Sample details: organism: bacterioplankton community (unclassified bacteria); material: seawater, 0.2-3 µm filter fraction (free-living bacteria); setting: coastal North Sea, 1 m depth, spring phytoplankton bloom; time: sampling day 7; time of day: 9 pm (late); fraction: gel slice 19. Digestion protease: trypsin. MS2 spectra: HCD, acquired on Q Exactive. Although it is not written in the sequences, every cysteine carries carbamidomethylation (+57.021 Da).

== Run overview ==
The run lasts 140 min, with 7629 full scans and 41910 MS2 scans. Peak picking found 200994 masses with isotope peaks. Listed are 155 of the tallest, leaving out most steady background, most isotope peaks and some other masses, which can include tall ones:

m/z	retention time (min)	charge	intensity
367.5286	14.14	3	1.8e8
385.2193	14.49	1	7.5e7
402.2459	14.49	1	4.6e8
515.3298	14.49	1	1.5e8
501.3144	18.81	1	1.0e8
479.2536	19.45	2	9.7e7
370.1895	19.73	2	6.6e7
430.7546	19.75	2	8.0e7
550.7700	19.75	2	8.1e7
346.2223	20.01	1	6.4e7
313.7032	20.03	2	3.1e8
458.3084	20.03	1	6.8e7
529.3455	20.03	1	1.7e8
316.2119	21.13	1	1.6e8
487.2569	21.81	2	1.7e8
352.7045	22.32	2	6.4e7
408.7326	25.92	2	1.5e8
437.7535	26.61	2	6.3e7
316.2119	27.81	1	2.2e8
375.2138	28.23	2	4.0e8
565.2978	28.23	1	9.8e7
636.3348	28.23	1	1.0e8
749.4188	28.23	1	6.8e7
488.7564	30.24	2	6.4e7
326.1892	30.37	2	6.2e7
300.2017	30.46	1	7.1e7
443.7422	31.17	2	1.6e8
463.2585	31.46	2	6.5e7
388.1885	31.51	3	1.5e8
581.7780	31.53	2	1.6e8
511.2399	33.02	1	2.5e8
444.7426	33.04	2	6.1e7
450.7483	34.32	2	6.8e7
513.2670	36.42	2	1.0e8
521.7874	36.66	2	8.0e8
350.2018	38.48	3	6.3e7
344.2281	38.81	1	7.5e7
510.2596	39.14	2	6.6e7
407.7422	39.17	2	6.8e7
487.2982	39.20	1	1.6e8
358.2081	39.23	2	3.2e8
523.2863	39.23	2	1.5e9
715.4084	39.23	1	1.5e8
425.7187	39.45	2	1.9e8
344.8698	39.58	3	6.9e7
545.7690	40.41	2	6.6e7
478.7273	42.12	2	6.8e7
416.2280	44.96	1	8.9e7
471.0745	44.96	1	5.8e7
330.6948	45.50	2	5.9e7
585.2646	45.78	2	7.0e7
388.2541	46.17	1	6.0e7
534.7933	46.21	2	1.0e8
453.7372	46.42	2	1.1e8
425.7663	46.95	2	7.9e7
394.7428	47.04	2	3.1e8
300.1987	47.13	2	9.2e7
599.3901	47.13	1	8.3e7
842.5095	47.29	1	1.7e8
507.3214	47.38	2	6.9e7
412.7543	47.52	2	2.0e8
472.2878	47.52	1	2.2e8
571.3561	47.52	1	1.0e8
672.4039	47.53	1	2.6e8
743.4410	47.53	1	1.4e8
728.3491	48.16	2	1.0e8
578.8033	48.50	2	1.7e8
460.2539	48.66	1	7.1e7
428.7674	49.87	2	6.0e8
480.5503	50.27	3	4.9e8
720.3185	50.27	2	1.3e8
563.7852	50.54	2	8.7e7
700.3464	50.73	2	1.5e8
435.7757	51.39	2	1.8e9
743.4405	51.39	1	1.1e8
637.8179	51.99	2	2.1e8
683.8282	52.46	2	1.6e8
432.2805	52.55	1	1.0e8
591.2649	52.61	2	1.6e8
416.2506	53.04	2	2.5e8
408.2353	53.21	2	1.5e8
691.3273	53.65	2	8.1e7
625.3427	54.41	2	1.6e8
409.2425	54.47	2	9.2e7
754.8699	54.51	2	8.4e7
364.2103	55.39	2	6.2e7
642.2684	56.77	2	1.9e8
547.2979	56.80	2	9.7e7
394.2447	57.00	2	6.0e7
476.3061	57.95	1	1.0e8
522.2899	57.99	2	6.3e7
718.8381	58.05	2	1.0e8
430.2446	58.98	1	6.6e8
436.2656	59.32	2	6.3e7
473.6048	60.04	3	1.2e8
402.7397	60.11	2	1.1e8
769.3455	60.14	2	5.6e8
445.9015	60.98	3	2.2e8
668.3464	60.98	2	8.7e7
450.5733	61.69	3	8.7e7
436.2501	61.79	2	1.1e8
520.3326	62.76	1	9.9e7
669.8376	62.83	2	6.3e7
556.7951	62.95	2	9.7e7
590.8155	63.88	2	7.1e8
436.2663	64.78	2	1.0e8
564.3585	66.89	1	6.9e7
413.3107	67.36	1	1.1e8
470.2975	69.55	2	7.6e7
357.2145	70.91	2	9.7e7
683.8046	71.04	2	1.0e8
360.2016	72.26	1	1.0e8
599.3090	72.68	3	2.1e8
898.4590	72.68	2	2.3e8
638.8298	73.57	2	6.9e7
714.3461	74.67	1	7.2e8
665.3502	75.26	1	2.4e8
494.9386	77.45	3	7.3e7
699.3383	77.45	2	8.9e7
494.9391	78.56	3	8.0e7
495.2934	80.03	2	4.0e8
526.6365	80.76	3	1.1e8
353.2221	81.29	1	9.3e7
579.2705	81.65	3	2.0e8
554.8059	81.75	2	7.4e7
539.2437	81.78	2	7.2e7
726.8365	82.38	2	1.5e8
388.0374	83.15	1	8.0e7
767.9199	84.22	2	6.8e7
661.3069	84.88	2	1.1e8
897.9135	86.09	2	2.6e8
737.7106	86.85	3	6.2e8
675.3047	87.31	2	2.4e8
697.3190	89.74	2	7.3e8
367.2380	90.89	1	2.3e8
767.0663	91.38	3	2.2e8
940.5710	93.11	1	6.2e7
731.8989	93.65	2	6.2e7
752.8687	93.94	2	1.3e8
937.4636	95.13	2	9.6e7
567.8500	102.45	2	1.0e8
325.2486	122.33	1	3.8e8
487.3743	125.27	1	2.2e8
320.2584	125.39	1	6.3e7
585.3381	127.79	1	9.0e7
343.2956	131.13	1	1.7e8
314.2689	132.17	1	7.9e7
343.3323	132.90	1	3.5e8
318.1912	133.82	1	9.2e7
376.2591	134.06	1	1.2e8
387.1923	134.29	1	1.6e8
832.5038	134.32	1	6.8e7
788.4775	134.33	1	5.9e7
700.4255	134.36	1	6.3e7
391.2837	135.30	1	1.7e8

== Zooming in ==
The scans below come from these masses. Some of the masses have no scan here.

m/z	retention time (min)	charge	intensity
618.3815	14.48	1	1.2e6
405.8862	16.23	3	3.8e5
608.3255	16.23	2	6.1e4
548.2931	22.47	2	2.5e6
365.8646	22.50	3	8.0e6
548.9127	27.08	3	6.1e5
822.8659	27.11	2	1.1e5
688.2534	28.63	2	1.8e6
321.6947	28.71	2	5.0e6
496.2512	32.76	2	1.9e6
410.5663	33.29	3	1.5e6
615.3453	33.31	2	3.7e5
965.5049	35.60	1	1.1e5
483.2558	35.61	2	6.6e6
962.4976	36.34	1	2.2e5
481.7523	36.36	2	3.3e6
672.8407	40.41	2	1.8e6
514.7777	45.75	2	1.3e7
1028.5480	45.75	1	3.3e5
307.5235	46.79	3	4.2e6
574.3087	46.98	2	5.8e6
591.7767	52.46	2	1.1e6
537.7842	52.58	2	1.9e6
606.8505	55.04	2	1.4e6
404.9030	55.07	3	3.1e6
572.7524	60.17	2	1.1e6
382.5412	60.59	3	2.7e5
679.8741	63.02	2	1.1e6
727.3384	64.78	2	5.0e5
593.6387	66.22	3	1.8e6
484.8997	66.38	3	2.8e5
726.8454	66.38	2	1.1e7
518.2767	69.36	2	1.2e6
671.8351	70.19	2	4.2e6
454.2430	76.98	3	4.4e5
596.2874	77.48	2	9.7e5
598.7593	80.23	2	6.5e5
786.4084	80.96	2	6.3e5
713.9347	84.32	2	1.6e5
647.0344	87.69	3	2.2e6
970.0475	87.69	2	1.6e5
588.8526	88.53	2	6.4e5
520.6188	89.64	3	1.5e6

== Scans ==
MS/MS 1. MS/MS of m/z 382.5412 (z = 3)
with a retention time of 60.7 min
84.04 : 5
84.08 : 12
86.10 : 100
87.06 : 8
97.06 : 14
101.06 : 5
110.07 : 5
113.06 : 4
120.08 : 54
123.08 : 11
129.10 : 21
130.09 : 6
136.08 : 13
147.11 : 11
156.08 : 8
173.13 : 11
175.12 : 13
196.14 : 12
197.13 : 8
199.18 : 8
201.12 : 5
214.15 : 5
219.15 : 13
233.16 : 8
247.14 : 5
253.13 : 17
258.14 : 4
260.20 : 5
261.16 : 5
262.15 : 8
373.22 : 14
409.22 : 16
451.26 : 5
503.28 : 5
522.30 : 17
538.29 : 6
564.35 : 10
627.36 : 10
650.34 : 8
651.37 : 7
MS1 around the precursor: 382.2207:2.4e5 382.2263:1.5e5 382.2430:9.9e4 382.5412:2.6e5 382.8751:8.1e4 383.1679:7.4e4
Interpreted peaks: 84.08 (Imm-K-NH3), 87.06 (a1), 110.07 (Imm-H), 120.08 (Imm-F), 156.08 (y1), 253.13 (y2), 627.36 (y5)
Peptide matches:
- NSAFVFVKPH | 40%
- other | 60%

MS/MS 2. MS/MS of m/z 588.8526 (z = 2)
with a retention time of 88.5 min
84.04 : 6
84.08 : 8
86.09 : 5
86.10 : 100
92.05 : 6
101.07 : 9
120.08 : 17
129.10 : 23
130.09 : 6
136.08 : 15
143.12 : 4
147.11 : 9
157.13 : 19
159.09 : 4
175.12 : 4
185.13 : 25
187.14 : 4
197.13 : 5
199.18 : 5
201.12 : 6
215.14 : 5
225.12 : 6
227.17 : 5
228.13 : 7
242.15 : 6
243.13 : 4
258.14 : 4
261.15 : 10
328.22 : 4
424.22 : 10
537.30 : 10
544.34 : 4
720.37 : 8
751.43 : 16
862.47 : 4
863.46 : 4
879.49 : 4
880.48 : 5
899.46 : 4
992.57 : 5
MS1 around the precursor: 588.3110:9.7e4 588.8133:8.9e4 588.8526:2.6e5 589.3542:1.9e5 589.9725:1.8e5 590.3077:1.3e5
Interpreted peaks: 84.04 (Imm-Q-NH3), 84.08 (Imm-K-NH3), 86.10 (Imm-L/I), 101.07 (Imm-Q), 129.10 (y1-H2O), 130.09 (y1-NH3), 136.08 (Imm-Y), 147.11 (y1), 157.13 (a2), 185.13 (b2), 187.14 (internal-TL-CO), 197.13 (internal-TL-H2O), 199.18 (internal-LL-CO), 215.14 (internal-TL), 227.17 (internal-LL), 242.15 (internal-LQ), 261.15 (y2), 328.22 (internal-TLL), 424.22 (y3), 537.30 (y4), 751.43 (y6), 862.47 (y7-NH3), 879.49 (y7), 992.57 (y8)
Peptide matches:
- LALQTLLYNK | 98%

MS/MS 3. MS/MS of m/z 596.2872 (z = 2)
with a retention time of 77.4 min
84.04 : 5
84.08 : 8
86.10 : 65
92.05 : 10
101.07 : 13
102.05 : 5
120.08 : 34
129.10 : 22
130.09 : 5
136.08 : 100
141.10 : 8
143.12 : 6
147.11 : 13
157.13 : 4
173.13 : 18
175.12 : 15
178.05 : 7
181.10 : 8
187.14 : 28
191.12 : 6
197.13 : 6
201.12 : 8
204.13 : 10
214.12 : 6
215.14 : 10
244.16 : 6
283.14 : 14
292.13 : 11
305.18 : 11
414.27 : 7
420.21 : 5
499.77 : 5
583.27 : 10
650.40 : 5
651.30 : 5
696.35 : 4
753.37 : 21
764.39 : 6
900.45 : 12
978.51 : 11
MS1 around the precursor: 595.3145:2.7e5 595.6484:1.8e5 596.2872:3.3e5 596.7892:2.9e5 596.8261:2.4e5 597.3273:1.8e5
Interpreted peaks: 84.08 (Imm-K-NH3), 86.10 (Imm-L/I), 101.07 (a2), 120.08 (Imm-F), 129.10 (y1-H2O), 130.09 (y1-NH3), 136.08 (Imm-Y), 147.11 (y1), 201.12 (y2-NH3), 292.13 (b3), 305.18 (y3), 420.21 (y4), 583.27 (y5), 696.35 (y6), 753.37 (y7), 900.45 (y8)
Peptide matches:
- GAYFGLYDSAK | 99%

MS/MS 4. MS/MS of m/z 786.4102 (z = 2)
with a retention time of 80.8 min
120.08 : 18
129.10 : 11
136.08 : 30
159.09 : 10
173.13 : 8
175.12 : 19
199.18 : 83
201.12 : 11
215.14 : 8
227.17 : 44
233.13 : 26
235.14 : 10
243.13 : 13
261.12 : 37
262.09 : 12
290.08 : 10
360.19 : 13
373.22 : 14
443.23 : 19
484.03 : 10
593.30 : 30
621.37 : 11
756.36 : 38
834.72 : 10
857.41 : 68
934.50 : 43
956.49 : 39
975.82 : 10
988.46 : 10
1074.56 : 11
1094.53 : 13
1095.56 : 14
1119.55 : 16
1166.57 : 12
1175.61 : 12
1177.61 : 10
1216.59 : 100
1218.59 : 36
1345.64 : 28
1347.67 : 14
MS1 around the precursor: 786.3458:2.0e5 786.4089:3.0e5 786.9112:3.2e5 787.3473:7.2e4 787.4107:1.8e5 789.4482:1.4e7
Interpreted peaks: 136.08 (Imm-Y), 173.13 (internal-VT-CO), 175.12 (y1), 199.18 (a2), 201.12 (internal-VT), 215.14 (internal-IE-CO), 227.17 (b2), 233.13 (internal-PY-CO), 243.13 (internal-IE), 261.12 (internal-PY), 360.19 (internal-PYV), 373.22 (y3), 593.30 (y5), 756.36 (y6), 857.41 (y7), 956.49 (y8), 1119.55 (y9), 1216.59 (y10), 1345.64 (y11)
Peptide matches:
- LIEPYVTYGYPTR | 99%

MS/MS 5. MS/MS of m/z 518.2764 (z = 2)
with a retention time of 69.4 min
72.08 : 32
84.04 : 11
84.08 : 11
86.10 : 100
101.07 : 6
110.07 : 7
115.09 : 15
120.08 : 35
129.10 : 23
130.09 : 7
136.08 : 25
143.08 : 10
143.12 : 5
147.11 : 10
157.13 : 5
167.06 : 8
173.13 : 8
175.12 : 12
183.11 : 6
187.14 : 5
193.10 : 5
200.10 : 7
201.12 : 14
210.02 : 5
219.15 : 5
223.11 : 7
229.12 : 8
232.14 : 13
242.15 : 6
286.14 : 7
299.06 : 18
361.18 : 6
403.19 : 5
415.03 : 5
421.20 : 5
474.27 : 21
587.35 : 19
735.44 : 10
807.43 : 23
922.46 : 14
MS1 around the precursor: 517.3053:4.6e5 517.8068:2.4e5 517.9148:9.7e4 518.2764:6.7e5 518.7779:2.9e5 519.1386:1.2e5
Interpreted peaks: 84.04 (Imm-E-H2O), 86.10 (Imm-L/I), 136.08 (Imm-Y), 175.12 (y1), 201.12 (a2), 229.12 (b2), 232.14 (y2), 286.14 (b3), 361.18 (y3), 474.27 (y4), 587.35 (y5), 807.43 (y7), 922.46 (y8)
Peptide matches:
- LDGYILEGR | 99%

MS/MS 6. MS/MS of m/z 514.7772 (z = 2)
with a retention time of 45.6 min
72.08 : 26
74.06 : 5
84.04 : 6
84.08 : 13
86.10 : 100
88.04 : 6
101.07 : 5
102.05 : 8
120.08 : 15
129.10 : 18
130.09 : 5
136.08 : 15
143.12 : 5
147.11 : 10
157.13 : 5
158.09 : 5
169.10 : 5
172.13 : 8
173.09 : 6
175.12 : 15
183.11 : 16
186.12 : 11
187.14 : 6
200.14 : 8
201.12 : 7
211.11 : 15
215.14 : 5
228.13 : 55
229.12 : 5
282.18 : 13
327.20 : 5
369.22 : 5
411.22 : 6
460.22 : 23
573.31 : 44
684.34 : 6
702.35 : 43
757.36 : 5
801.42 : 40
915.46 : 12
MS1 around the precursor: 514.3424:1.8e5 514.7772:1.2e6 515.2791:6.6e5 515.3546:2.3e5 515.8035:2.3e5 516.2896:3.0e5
Interpreted peaks: 72.08 (Imm-V), 84.04 (Imm-E-H2O), 86.10 (Imm-L/I), 102.05 (Imm-E), 158.09 (y1-NH3), 175.12 (y1), 200.14 (a2), 201.12 (internal-VE-CO), 211.11 (b2-NH3), 228.13 (b2), 229.12 (internal-VE), 327.20 (b3), 460.22 (y4), 573.31 (y5), 684.34 (y6-H2O), 702.35 (y6), 801.42 (y7), 915.46 (y8)
Peptide matches:
- LNVELNNGR | 99%

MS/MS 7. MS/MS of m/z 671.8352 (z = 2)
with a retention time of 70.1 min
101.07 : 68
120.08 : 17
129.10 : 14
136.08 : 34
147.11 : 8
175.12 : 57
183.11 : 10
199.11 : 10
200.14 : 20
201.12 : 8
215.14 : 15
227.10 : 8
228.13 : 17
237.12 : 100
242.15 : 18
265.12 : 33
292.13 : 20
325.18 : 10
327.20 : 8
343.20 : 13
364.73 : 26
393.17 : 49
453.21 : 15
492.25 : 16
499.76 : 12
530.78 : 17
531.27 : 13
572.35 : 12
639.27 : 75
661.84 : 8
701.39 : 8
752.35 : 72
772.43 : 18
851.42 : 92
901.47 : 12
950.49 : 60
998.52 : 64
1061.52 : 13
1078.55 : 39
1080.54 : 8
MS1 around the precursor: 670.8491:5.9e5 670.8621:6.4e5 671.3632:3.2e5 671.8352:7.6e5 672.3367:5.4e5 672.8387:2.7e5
Interpreted peaks: 101.07 (Imm-Q), 136.08 (Imm-Y), 175.12 (y1), 200.14 (internal-QV-CO), 228.13 (internal-QV), 237.12 (a2), 265.12 (b2), 292.13 (internal-YQ), 327.20 (internal-QVV), 393.17 (b3), 453.21 (y3), 492.25 (b4), 530.78 (y9-H2O^2+), 639.27 (y5), 752.35 (y6), 851.42 (y7), 950.49 (y8), 1061.52 (y9-NH3), 1078.55 (y9)
Peptide matches:
- TYQVVLGEYDR | 99%

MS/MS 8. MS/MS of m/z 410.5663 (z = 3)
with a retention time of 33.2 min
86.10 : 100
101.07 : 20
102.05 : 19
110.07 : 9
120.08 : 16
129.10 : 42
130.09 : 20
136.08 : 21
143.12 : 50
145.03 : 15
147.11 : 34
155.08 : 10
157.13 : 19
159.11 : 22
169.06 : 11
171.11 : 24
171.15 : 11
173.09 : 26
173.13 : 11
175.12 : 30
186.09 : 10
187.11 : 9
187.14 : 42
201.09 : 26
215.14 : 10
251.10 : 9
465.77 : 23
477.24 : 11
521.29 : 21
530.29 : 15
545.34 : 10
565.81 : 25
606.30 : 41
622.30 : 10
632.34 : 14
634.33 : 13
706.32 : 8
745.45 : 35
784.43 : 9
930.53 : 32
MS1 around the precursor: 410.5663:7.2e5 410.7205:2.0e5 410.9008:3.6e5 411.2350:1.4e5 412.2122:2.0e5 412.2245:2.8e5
Interpreted peaks: 86.10 (Imm-L/I), 101.07 (Imm-Q), 102.05 (Imm-E), 129.10 (y1-H2O), 130.09 (y1-NH3), 143.12 (a2), 147.11 (y1), 171.11 (b2), 173.09 (internal-AE-CO), 186.09 (internal-GQ), 201.09 (internal-AE), 465.77 (y8^2+), 521.29 (y9-H2O^2+), 530.29 (y9^2+), 545.34 (y4), 565.81 (y10^2+), 745.45 (y6), 930.53 (y8)
Peptide matches:
- VAEGQTVRLEK | 99%

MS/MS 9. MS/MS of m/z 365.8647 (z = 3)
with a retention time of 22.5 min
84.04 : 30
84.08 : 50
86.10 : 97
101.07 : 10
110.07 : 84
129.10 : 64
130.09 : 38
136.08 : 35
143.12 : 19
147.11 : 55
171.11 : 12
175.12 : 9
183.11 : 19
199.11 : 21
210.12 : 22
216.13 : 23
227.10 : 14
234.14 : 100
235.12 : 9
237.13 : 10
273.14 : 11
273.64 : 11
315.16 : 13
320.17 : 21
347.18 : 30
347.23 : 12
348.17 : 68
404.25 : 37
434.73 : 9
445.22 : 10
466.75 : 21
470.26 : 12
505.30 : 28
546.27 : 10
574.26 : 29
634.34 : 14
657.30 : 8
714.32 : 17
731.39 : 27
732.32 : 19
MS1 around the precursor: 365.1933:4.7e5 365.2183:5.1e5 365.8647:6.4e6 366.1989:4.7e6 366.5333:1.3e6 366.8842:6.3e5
Interpreted peaks: 84.04 (Imm-E-H2O), 84.08 (Imm-K-NH3), 86.10 (Imm-L/I), 101.07 (a1), 110.07 (Imm-H), 129.10 (y1-H2O), 130.09 (y1-NH3), 143.12 (internal-GI-CO), 147.11 (y1), 171.11 (internal-GI), 199.11 (internal-PE-CO), 210.12 (b2-H2O), 216.13 (y2-H2O), 227.10 (internal-PE), 234.14 (y2), 235.12 (internal-HP), 237.13 (internal-VH), 347.18 (b3-H2O), 347.23 (y3), 348.17 (b3-NH3), 404.25 (y4), 434.73 (y8^2+), 445.22 (b4-NH3), 505.30 (y5), 574.26 (b5-NH3), 634.34 (y6), 731.39 (y7)
Peptide matches:
- QVHPETGISK | 99%

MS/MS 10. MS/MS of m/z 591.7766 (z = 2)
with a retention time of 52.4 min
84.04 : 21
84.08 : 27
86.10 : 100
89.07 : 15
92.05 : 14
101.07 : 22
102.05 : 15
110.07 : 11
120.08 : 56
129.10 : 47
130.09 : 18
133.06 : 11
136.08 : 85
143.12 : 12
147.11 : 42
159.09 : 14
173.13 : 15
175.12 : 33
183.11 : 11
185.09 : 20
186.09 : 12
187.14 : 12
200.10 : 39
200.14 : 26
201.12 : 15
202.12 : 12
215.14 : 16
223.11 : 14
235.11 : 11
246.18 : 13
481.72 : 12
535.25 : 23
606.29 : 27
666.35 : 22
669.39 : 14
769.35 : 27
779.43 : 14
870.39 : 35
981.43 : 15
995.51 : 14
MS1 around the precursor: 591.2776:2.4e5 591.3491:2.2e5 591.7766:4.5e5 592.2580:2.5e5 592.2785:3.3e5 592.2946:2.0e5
Interpreted peaks: no ion series assigned
Peptide matches: no reliable match

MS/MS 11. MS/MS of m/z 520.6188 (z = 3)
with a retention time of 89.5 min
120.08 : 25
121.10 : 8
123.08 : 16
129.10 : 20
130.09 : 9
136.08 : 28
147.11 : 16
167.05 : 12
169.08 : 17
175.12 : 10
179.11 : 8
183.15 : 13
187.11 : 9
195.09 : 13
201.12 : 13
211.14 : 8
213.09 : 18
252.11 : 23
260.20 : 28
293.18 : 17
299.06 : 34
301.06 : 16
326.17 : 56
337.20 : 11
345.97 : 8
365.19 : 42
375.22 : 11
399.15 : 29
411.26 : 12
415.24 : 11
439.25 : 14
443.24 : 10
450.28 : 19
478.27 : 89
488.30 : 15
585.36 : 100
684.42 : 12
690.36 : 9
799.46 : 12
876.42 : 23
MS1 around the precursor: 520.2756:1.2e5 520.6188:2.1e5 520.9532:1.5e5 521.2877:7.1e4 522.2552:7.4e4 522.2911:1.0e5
Interpreted peaks: 129.10 (y1-H2O), 130.09 (y1-NH3), 147.11 (y1), 183.15 (internal-IP-CO), 195.09 (b2), 211.14 (internal-IP), 213.09 (internal-PD), 252.11 (b3), 260.20 (y2), 293.18 (y5^2+), 326.17 (internal-IPD), 337.20 (a4), 365.19 (b4), 375.22 (y3), 399.15 (internal-PDAD), 439.25 (internal-LIPD), 450.28 (a5), 478.27 (b5), 488.30 (y4), 585.36 (y5), 684.42 (y6), 799.46 (y7), 876.42 (b9)
Peptide matches:
- GHGLIPDADVPLDLK | 99%

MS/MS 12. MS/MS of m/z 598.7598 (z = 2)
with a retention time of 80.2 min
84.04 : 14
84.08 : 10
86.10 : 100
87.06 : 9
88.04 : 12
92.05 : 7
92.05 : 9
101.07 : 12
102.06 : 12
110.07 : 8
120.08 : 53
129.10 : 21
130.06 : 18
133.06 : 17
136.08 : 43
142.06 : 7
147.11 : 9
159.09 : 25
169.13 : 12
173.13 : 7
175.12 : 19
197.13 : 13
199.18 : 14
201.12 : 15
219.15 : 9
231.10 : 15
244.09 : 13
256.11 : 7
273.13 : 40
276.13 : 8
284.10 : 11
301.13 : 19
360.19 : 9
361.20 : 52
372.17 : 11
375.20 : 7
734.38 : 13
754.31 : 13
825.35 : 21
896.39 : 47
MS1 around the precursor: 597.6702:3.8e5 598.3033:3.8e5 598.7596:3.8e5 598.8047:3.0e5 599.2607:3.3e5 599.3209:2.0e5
Interpreted peaks: 87.06 (a1), 88.04 (Imm-D), 136.08 (Imm-Y), 159.09 (Imm-W), 175.12 (y1), 273.13 (a2), 284.10 (b2-NH3), 301.13 (b2), 361.20 (y2), 372.17 (b3), 754.31 (y5), 825.35 (y6), 896.39 (y7)
Peptide matches:
- NWAAYDDWR | 99%

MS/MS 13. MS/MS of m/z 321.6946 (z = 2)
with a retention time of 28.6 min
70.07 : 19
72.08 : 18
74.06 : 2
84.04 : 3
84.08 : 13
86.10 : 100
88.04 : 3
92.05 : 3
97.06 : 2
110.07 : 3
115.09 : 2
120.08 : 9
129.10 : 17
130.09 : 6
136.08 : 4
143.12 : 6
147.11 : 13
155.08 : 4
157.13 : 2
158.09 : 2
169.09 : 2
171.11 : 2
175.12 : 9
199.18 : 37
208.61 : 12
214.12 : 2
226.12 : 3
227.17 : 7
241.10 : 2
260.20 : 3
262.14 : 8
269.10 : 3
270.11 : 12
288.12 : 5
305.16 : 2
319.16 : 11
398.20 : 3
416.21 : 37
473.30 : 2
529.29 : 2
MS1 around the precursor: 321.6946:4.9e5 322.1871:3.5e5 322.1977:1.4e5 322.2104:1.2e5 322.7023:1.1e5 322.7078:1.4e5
Interpreted peaks: no ion series assigned
Peptide matches: unknown

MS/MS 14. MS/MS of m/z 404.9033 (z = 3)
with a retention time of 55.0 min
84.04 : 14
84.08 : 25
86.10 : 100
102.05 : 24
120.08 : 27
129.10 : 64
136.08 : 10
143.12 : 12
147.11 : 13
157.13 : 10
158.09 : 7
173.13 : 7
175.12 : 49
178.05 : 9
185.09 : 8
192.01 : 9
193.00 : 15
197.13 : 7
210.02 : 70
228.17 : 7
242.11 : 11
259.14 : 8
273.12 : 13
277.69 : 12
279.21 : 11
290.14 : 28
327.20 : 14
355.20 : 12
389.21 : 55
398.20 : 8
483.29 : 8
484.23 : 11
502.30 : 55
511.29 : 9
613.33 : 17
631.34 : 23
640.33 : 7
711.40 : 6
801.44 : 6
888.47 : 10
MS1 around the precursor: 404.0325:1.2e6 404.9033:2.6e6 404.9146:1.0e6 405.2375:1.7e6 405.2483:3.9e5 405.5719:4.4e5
Interpreted peaks: 84.04 (Imm-E-H2O), 84.08 (Imm-K-NH3), 86.10 (Imm-L/I), 102.05 (Imm-E), 158.09 (y1-NH3), 175.12 (y1), 185.09 (internal-PS), 228.17 (b2), 242.11 (internal-PSG), 273.12 (y2-NH3), 290.14 (y2), 355.20 (internal-PSGL), 389.21 (y3), 502.30 (y4), 613.33 (y5-H2O), 631.34 (y5), 711.40 (b7), 801.44 (y7), 888.47 (y8)
Peptide matches:
- VKPSGLELVDR | 98%

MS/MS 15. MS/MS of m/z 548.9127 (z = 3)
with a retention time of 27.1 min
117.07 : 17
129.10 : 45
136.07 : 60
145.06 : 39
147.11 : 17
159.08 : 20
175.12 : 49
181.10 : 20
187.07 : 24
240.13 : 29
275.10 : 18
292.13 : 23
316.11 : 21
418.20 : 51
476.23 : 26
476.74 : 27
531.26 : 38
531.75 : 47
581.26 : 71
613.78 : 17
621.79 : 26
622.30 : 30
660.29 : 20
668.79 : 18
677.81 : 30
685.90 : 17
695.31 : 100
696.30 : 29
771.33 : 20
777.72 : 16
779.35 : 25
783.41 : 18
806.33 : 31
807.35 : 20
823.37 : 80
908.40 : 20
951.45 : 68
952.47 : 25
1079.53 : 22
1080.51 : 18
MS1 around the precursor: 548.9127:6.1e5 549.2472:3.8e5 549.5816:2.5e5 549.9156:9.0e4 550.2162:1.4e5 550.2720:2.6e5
Interpreted peaks: 117.07 (a2), 136.07 (Imm-Y), 145.06 (b2), 159.08 (internal-GE-CO), 175.12 (y1), 187.07 (internal-GE), 292.13 (internal-YQ), 316.11 (internal-GEE), 418.20 (y3), 476.23 (y7^2+), 531.26 (y8-H2O^2+), 531.75 (y8-NH3^2+), 581.26 (y4), 621.79 (y9^2+), 695.31 (y5), 779.35 (y12^2+), 806.33 (y6-NH3), 823.37 (y6), 951.45 (y7), 1079.53 (y8)
Peptide matches:
- SGEEYQKQNYNER | 99%

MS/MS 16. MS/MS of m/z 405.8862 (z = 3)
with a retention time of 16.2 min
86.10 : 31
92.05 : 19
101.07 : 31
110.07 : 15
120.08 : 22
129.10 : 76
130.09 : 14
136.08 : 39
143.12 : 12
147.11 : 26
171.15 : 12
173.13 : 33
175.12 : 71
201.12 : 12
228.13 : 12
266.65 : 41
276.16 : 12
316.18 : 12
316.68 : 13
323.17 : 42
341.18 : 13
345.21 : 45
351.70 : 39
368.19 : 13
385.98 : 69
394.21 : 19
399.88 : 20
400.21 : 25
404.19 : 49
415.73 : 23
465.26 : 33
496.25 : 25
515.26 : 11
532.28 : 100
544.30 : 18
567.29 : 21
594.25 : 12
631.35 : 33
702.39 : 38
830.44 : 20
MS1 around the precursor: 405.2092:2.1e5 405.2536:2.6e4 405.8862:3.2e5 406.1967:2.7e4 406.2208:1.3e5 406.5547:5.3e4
Interpreted peaks: 101.07 (a1), 173.13 (internal-TV-CO), 175.12 (y1), 201.12 (internal-TV), 228.13 (internal-VQ), 266.65 (y4^2+), 316.18 (y5^2+), 351.70 (y6^2+), 368.19 (b4-H2O), 399.88 (prec-H2O^3+), 400.21 (prec-NH3^3+), 404.19 (y3), 415.73 (y7^2+), 465.26 (y8^2+), 496.25 (b5-H2O), 515.26 (y4-NH3), 532.28 (y4), 544.30 (y10^2+), 567.29 (b6-H2O), 631.35 (y5), 702.39 (y6), 830.44 (y7)
Peptide matches:
- QGTVQAVKNDR | 99%

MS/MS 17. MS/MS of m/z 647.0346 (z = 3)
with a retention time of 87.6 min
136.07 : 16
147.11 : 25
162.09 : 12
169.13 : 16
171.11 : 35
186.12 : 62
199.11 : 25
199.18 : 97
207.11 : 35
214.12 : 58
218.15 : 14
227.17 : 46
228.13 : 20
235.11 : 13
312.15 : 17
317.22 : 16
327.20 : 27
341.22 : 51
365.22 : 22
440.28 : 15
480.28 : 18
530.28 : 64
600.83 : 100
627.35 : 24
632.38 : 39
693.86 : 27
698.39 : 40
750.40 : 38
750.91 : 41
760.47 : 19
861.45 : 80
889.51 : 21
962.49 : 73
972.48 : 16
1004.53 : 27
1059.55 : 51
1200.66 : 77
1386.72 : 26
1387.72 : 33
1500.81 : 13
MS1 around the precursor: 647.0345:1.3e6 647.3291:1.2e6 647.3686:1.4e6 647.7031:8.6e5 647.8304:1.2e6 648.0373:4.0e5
Interpreted peaks: 147.11 (y1), 171.11 (internal-IG), 186.12 (internal-KG), 199.18 (a2), 214.12 (internal-NV), 218.15 (y2), 227.17 (b2), 228.13 (internal-IN), 312.15 (internal-PVD), 327.20 (internal-INV), 341.22 (b3), 365.22 (y3), 440.28 (b4), 600.83 (y11^2+), 632.38 (y6), 693.86 (y13^2+), 750.40 (y14^2+), 750.91 (y14^2+ isotope), 760.47 (y7), 889.51 (y8), 1004.53 (y9), 1200.66 (y11), 1386.72 (y13), 1387.72 (y13 isotope)
Peptide matches:
- IINVIGEPVDEKGPIFAK | 99%

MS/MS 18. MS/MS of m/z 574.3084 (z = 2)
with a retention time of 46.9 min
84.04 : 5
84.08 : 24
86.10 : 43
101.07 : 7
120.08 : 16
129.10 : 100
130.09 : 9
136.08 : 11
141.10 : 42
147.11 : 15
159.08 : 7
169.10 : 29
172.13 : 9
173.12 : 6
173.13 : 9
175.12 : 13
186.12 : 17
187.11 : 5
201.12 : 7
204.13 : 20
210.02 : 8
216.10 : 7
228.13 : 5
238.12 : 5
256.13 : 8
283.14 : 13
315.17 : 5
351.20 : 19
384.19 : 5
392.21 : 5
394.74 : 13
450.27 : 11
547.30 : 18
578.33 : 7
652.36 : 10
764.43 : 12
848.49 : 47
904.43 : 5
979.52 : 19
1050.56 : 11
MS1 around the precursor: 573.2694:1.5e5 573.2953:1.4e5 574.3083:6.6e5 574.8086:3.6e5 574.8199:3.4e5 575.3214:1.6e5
Interpreted peaks: 84.04 (Imm-Q-NH3), 84.08 (Imm-K-NH3), 101.07 (Imm-Q), 120.08 (Imm-F), 129.10 (y1-H2O), 130.09 (y1-NH3), 141.10 (a2), 147.11 (y1), 169.10 (b2), 186.12 (y2-H2O), 187.11 (y2-NH3), 204.13 (y2), 228.13 (a3), 238.12 (b3-H2O), 256.13 (b3), 315.17 (internal-QSV), 351.20 (y3), 384.19 (b4), 450.27 (y4), 578.33 (y5), 764.43 (y7), 979.52 (y9), 1050.56 (y10)
Peptide matches:
- PASQSVQVFGK | 99%

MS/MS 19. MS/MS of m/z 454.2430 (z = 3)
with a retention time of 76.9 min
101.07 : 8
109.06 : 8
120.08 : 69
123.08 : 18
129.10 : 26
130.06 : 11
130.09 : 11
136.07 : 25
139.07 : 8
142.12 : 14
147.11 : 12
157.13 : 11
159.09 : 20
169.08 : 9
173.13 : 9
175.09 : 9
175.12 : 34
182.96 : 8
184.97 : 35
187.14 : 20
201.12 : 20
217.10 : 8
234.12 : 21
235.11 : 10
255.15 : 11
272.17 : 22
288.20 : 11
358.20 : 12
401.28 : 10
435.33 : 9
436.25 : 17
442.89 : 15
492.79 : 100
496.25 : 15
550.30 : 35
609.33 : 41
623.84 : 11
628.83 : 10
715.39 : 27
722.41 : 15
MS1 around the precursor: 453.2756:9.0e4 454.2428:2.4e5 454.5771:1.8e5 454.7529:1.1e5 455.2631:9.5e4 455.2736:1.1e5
Interpreted peaks: 120.08 (Imm-F), 175.12 (y1), 234.12 (a2), 288.20 (y2), 358.20 (y6^2+), 401.28 (y3), 436.25 (y7^2+), 492.79 (y8^2+), 550.30 (y9^2+), 623.84 (y10^2+), 715.39 (y6)
Peptide matches:
- NFDLRPGCIIR | 99%

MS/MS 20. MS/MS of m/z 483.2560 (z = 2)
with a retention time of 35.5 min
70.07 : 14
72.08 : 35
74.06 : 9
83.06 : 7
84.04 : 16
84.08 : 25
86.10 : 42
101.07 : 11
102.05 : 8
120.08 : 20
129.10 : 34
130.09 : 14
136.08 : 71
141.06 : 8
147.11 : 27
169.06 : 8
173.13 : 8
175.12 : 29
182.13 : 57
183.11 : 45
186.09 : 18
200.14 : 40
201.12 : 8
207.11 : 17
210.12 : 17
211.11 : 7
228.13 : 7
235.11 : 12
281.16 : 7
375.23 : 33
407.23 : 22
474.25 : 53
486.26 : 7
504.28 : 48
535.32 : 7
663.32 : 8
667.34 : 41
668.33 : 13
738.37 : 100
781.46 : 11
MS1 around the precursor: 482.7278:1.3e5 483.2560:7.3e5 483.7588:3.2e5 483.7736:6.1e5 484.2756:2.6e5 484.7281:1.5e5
Interpreted peaks: 72.08 (Imm-V), 74.06 (Imm-T), 84.04 (Imm-E-H2O), 101.07 (a1), 102.05 (Imm-E), 136.08 (Imm-Y), 173.13 (internal-TV-CO), 175.12 (y1), 183.11 (internal-TV-H2O), 200.14 (a2), 201.12 (internal-TV), 207.11 (internal-AY-CO), 210.12 (b2-H2O), 211.11 (b2-NH3), 228.13 (b2), 235.11 (internal-AY), 281.16 (b3-H2O), 375.23 (y3), 474.25 (prec-H2O^2+), 486.26 (y4-H2O), 504.28 (y4), 667.34 (y5), 738.37 (y6)
Peptide matches:
- QVAYETVR | 90%

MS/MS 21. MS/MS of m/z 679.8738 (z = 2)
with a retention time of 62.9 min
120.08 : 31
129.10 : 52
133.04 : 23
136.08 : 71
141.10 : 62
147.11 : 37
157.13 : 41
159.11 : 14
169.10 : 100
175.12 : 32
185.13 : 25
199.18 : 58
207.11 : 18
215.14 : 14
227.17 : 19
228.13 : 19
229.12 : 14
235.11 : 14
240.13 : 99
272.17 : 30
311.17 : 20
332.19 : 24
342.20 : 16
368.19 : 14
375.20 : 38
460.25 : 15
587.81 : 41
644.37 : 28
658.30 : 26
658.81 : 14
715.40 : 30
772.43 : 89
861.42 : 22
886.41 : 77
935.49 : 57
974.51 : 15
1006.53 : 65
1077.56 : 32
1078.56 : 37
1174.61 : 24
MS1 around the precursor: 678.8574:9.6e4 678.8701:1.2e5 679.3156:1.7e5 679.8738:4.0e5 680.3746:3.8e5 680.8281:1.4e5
Interpreted peaks: 129.10 (y1-H2O), 136.08 (Imm-Y), 147.11 (y1), 157.13 (a2), 185.13 (b2), 240.13 (internal-PAA), 332.19 (y3), 460.25 (y4), 587.81 (y12^2+), 644.37 (y6), 715.40 (y7), 772.43 (y8), 935.49 (y9), 1006.53 (y10), 1077.56 (y11), 1078.56 (y11 isotope), 1174.61 (y12)
Peptide matches:
- AIPAAYGAALQNAK | 99%

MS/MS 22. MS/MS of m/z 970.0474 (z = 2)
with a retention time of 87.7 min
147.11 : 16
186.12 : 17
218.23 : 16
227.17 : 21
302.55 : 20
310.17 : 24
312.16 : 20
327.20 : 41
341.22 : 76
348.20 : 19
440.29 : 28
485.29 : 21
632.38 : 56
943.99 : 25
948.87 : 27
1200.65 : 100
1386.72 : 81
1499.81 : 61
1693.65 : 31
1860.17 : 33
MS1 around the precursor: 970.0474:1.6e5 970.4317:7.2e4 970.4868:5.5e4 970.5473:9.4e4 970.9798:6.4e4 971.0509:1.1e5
The same neutral mass as scan 17, at another charge and at about the same time. The peaks in common include scan 17's b2, b3, b4, y1, y6, y11 and y13.
Interpreted peaks: 147.11 (y1), 186.12 (internal-KG), 227.17 (b2), 327.20 (internal-INV), 341.22 (b3), 440.29 (b4), 632.38 (y6), 1200.65 (y11), 1386.72 (y13), 1499.81 (y14)
Peptide matches:
- IINVIGEPVDEKGPIFAK | 90%

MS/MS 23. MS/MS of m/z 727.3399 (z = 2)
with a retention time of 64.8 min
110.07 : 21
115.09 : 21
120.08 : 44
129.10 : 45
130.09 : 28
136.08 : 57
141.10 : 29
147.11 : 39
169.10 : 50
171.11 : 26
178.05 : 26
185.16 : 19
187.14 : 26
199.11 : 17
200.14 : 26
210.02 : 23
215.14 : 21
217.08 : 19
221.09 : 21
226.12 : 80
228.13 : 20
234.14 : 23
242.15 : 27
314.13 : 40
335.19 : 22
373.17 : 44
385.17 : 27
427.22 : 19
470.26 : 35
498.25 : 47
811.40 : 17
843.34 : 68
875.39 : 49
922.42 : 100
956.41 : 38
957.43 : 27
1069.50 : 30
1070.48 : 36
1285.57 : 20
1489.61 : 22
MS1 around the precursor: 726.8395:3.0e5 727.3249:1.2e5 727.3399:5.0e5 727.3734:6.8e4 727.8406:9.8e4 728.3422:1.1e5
Interpreted peaks: 129.10 (y1-H2O), 130.09 (y1-NH3), 136.08 (Imm-Y), 141.10 (a2), 147.11 (y1), 169.10 (b2), 234.14 (y2), 242.15 (a3), 314.13 (internal-PTD), 335.19 (y3), 385.17 (b4), 427.22 (internal-PTDL), 470.26 (a5), 498.25 (b5), 843.34 (y7), 956.41 (b9), 1069.50 (y9), 1285.57 (y11)
Peptide matches:
- APTDLLN(+0.98)DDYTSK | 95%

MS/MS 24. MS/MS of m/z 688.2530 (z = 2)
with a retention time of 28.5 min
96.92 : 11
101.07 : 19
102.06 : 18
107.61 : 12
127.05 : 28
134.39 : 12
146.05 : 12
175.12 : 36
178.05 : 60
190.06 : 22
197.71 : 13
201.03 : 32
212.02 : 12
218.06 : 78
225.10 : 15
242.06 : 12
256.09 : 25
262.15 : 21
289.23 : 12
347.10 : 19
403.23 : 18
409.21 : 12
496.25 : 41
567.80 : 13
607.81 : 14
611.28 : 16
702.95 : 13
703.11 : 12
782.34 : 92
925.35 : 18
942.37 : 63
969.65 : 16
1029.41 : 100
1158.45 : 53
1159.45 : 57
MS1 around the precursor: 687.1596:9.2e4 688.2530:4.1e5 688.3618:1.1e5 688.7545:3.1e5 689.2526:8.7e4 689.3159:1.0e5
Interpreted peaks: 102.06 (Imm-E), 175.12 (y1), 190.06 (a2), 218.06 (b2), 262.15 (y2), 347.10 (b3), 409.21 (y3), 496.25 (y4), 611.28 (y5), 782.34 (y7), 925.35 (y8-NH3), 942.37 (y8), 1029.41 (y9), 1158.45 (y10), 1159.45 (y10 isotope)
Peptide matches:
- GCESCGNDSFSR | 99%

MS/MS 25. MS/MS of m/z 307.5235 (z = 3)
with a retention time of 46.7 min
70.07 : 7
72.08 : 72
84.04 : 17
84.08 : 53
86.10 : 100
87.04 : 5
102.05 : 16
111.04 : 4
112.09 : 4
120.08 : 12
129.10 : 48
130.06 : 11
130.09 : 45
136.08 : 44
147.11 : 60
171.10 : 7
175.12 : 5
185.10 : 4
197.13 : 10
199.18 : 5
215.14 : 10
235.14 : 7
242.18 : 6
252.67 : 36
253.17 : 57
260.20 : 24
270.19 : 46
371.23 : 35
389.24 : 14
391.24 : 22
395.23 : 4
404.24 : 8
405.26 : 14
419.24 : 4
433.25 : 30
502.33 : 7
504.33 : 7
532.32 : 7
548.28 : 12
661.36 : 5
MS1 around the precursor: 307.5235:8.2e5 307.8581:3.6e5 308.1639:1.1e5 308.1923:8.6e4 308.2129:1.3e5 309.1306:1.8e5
Interpreted peaks: no ion series assigned
Peptide matches: unknown

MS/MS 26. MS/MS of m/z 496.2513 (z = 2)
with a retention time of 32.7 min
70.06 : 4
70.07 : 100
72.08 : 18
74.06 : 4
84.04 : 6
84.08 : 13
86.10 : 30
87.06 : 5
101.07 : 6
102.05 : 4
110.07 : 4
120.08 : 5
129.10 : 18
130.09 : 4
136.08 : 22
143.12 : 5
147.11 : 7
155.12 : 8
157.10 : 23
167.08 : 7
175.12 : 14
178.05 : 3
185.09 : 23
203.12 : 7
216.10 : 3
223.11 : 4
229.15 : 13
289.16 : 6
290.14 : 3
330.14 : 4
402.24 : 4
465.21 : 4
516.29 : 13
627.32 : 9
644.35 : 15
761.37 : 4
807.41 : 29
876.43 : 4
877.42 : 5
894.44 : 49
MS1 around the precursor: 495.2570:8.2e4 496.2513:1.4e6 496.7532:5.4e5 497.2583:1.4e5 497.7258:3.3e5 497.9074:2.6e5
Interpreted peaks: 70.07 (Imm-P), 84.04 (Imm-Q-NH3), 86.10 (Imm-L/I), 87.06 (Imm-N), 101.07 (Imm-Q), 136.08 (Imm-Y), 157.10 (a2), 167.08 (b2-H2O), 175.12 (y1), 185.09 (b2), 289.16 (y2), 330.14 (b3-H2O), 402.24 (y3), 516.29 (y4), 627.32 (y5-NH3), 644.35 (y5), 807.41 (y6), 876.43 (y7-H2O), 877.42 (y7-NH3), 894.44 (y7)
Peptide matches:
- PSYQNINR | 99%

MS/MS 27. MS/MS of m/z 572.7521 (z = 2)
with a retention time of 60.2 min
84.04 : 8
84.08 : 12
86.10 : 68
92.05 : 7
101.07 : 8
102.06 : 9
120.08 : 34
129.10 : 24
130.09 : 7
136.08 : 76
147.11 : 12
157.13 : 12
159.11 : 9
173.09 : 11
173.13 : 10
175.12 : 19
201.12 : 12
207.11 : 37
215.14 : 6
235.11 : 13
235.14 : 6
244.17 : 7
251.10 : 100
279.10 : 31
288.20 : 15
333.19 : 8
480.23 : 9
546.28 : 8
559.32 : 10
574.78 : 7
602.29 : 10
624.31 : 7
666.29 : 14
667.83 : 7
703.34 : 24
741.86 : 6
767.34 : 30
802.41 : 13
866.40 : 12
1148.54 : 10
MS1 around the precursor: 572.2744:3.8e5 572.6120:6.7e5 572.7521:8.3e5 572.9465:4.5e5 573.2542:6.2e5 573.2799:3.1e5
Interpreted peaks: 84.04 (Imm-E-H2O), 84.08 (Imm-K-NH3), 102.06 (Imm-E), 129.10 (y1-H2O), 130.09 (y1-NH3), 136.08 (Imm-Y), 147.11 (y1), 173.13 (internal-VT-CO), 201.12 (internal-VT), 251.10 (a2), 279.10 (b2), 333.19 (y2), 480.23 (y3), 602.29 (y5-CH4SO), 666.29 (y5), 703.34 (y6-CH4SO), 767.34 (y6), 802.41 (y7-CH4SO), 866.40 (y7)
Peptide matches:
- DYVTGEM(+15.99)WK | 99%

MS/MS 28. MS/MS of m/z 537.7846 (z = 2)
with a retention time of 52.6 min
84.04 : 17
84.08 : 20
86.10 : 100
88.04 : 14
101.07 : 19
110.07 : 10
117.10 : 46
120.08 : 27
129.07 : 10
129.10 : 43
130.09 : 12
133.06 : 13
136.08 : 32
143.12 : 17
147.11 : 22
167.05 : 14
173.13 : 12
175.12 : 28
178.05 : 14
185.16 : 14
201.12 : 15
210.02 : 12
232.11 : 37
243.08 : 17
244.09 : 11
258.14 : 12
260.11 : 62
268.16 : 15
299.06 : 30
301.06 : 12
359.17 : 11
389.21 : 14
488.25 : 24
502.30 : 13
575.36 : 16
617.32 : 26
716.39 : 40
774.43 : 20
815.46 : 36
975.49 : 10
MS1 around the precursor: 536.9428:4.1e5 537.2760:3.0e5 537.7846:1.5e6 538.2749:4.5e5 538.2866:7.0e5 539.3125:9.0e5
Interpreted peaks: 84.04 (Imm-Q-NH3), 84.08 (Imm-K-NH3), 86.10 (Imm-L/I), 88.04 (Imm-D), 101.07 (Imm-Q), 129.10 (y1-H2O), 130.09 (y1-NH3), 147.11 (y1), 232.11 (a2), 258.14 (y2-NH3), 260.11 (b2), 359.17 (b3), 389.21 (y3), 488.25 (y8^2+), 502.30 (y4), 617.32 (y5), 716.39 (y6), 815.46 (y7), 975.49 (y8)
Peptide matches:
- VCVVDLNQK | 99%

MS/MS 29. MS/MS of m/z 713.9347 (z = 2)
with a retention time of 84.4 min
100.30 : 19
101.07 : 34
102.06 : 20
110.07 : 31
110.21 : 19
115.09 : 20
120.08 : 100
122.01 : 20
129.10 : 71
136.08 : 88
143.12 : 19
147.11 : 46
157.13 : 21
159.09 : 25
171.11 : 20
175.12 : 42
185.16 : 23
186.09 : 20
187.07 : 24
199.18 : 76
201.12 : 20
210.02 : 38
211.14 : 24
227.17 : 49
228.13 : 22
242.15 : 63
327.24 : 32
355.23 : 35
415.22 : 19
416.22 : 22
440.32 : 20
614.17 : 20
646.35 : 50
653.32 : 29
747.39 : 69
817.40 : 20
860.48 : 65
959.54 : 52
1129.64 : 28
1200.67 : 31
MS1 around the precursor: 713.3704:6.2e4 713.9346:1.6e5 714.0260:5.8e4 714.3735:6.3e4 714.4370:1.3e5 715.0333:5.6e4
Interpreted peaks: 101.07 (Imm-Q), 129.10 (y1-H2O), 147.11 (y1), 199.18 (a2), 227.17 (b2), 242.15 (internal-IAG), 327.24 (a4), 355.23 (b4), 646.35 (y7), 747.39 (y8), 860.48 (y9), 959.54 (y10), 1129.64 (y12), 1200.67 (y13)
Peptide matches:
- LIAGIVLTGGGSQLK | 99%

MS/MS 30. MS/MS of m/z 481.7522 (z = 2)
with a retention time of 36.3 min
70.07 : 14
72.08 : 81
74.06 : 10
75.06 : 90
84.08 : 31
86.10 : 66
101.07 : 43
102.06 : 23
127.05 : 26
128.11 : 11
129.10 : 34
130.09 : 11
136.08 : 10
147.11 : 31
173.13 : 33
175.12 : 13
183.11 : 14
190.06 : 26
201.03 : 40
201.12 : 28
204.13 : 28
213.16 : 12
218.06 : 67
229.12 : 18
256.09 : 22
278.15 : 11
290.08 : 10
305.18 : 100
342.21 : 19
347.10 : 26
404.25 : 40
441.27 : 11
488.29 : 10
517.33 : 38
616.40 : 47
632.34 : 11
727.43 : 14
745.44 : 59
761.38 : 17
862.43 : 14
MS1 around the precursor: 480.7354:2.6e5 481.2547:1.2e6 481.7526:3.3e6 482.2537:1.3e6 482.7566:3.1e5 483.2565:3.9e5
Interpreted peaks: 72.08 (Imm-V), 74.06 (Imm-T), 84.08 (Imm-K-NH3), 86.10 (Imm-L/I), 102.06 (Imm-E), 129.10 (y1-H2O), 130.09 (y1-NH3), 147.11 (y1), 173.13 (internal-VT-CO), 183.11 (internal-VT-H2O), 190.06 (a2), 201.12 (internal-VT), 204.13 (y2), 213.16 (internal-VI), 218.06 (b2), 229.12 (internal-EV), 290.08 (internal-CE), 305.18 (y3), 347.10 (b3), 404.25 (y4), 441.27 (internal-EVIV), 517.33 (y5), 616.40 (y6), 727.43 (y7-H2O), 745.44 (y7)
Peptide matches:
- GCEVIVTGK | 99%

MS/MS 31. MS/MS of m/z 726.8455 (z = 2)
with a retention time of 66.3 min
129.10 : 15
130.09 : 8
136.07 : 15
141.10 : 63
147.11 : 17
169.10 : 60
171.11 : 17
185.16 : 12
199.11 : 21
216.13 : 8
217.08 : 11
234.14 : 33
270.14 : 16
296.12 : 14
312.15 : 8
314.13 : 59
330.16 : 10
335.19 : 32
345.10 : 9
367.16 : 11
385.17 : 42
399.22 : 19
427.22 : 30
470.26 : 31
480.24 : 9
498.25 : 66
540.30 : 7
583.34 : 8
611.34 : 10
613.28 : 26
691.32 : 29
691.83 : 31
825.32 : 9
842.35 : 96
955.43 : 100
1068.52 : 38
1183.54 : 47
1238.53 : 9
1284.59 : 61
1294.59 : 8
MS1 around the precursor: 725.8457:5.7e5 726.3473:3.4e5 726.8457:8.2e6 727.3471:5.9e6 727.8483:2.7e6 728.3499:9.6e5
Relative to scan 23, the neutral mass is about 0.99 Da lighter. Recurring here: scan 23's b2, b4, b5, y1, y2 and y3. Shifted by that mass: scan 23's b9 to 955.43, y7 to 842.35, y9 to 1068.52, y11 to 1284.59.
Interpreted peaks: 129.10 (y1-H2O), 130.09 (y1-NH3), 136.07 (Imm-Y), 141.10 (a2), 147.11 (y1), 169.10 (b2), 171.11 (internal-PT-CO), 199.11 (internal-PT), 216.13 (y2-H2O), 217.08 (internal-TD), 234.14 (y2), 270.14 (b3), 296.12 (internal-PTD-H2O), 312.15 (internal-TDL-H2O), 314.13 (internal-PTD), 330.16 (internal-TDL), 335.19 (y3), 345.10 (internal-NDD), 367.16 (b4-H2O), 385.17 (b4), 427.22 (internal-PTDL), 470.26 (a5), 480.24 (b5-H2O), 498.25 (b5), 540.30 (internal-PTDLL), 583.34 (a6), 611.34 (b6), 613.28 (y5), 691.32 (y12^2+), 691.83 (y12^2+ isotope), 825.32 (y7-NH3), 842.35 (y7), 955.43 (b9), 1068.52 (y9), 1183.54 (y10), 1284.59 (y11)
Peptide matches:
- APTDLLNDDYTSK | 99%

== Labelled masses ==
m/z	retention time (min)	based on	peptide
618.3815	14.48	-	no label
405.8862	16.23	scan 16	QGTVQAVKNDR
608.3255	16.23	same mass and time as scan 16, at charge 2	QGTVQAVKNDR
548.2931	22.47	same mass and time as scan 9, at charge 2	QVHPETGISK
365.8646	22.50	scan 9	QVHPETGISK
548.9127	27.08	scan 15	SGEEYQKQNYNER
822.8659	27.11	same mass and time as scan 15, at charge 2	SGEEYQKQNYNER
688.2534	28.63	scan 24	GCESCGNDSFSR
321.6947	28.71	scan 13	no label
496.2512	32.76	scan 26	PSYQNINR
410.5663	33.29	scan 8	VAEGQTVRLEK
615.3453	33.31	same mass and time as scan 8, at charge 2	VAEGQTVRLEK
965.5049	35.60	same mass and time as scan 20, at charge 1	QVAYETVR
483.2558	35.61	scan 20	QVAYETVR
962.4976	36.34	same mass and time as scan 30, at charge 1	GCEVIVTGK
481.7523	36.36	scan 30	GCEVIVTGK
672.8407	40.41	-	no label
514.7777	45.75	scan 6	LNVELNNGR
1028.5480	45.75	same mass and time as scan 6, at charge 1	LNVELNNGR
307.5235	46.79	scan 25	no label
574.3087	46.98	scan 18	PASQSVQVFGK
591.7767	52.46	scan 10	no label
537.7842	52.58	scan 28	VCVVDLNQK
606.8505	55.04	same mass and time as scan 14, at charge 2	VKPSGLELVDR
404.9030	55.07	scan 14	VKPSGLELVDR
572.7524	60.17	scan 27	DYVTGEM(+15.99)WK
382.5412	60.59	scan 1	NSAFVFVKPH (only a guess)
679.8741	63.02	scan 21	AIPAAYGAALQNAK
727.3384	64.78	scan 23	APTDLLN(+0.98)DDYTSK
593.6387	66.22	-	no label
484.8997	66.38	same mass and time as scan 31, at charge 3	APTDLLNDDYTSK
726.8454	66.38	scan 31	APTDLLNDDYTSK
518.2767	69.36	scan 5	LDGYILEGR
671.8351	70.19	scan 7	TYQVVLGEYDR
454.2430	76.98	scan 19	NFDLRPGCIIR
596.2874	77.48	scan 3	GAYFGLYDSAK
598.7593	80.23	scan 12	NWAAYDDWR
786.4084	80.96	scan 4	LIEPYVTYGYPTR
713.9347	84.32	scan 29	LIAGIVLTGGGSQLK
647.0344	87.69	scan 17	IINVIGEPVDEKGPIFAK
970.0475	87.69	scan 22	IINVIGEPVDEKGPIFAK
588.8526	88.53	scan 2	LALQTLLYNK
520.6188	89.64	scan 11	GHGLIPDADVPLDLK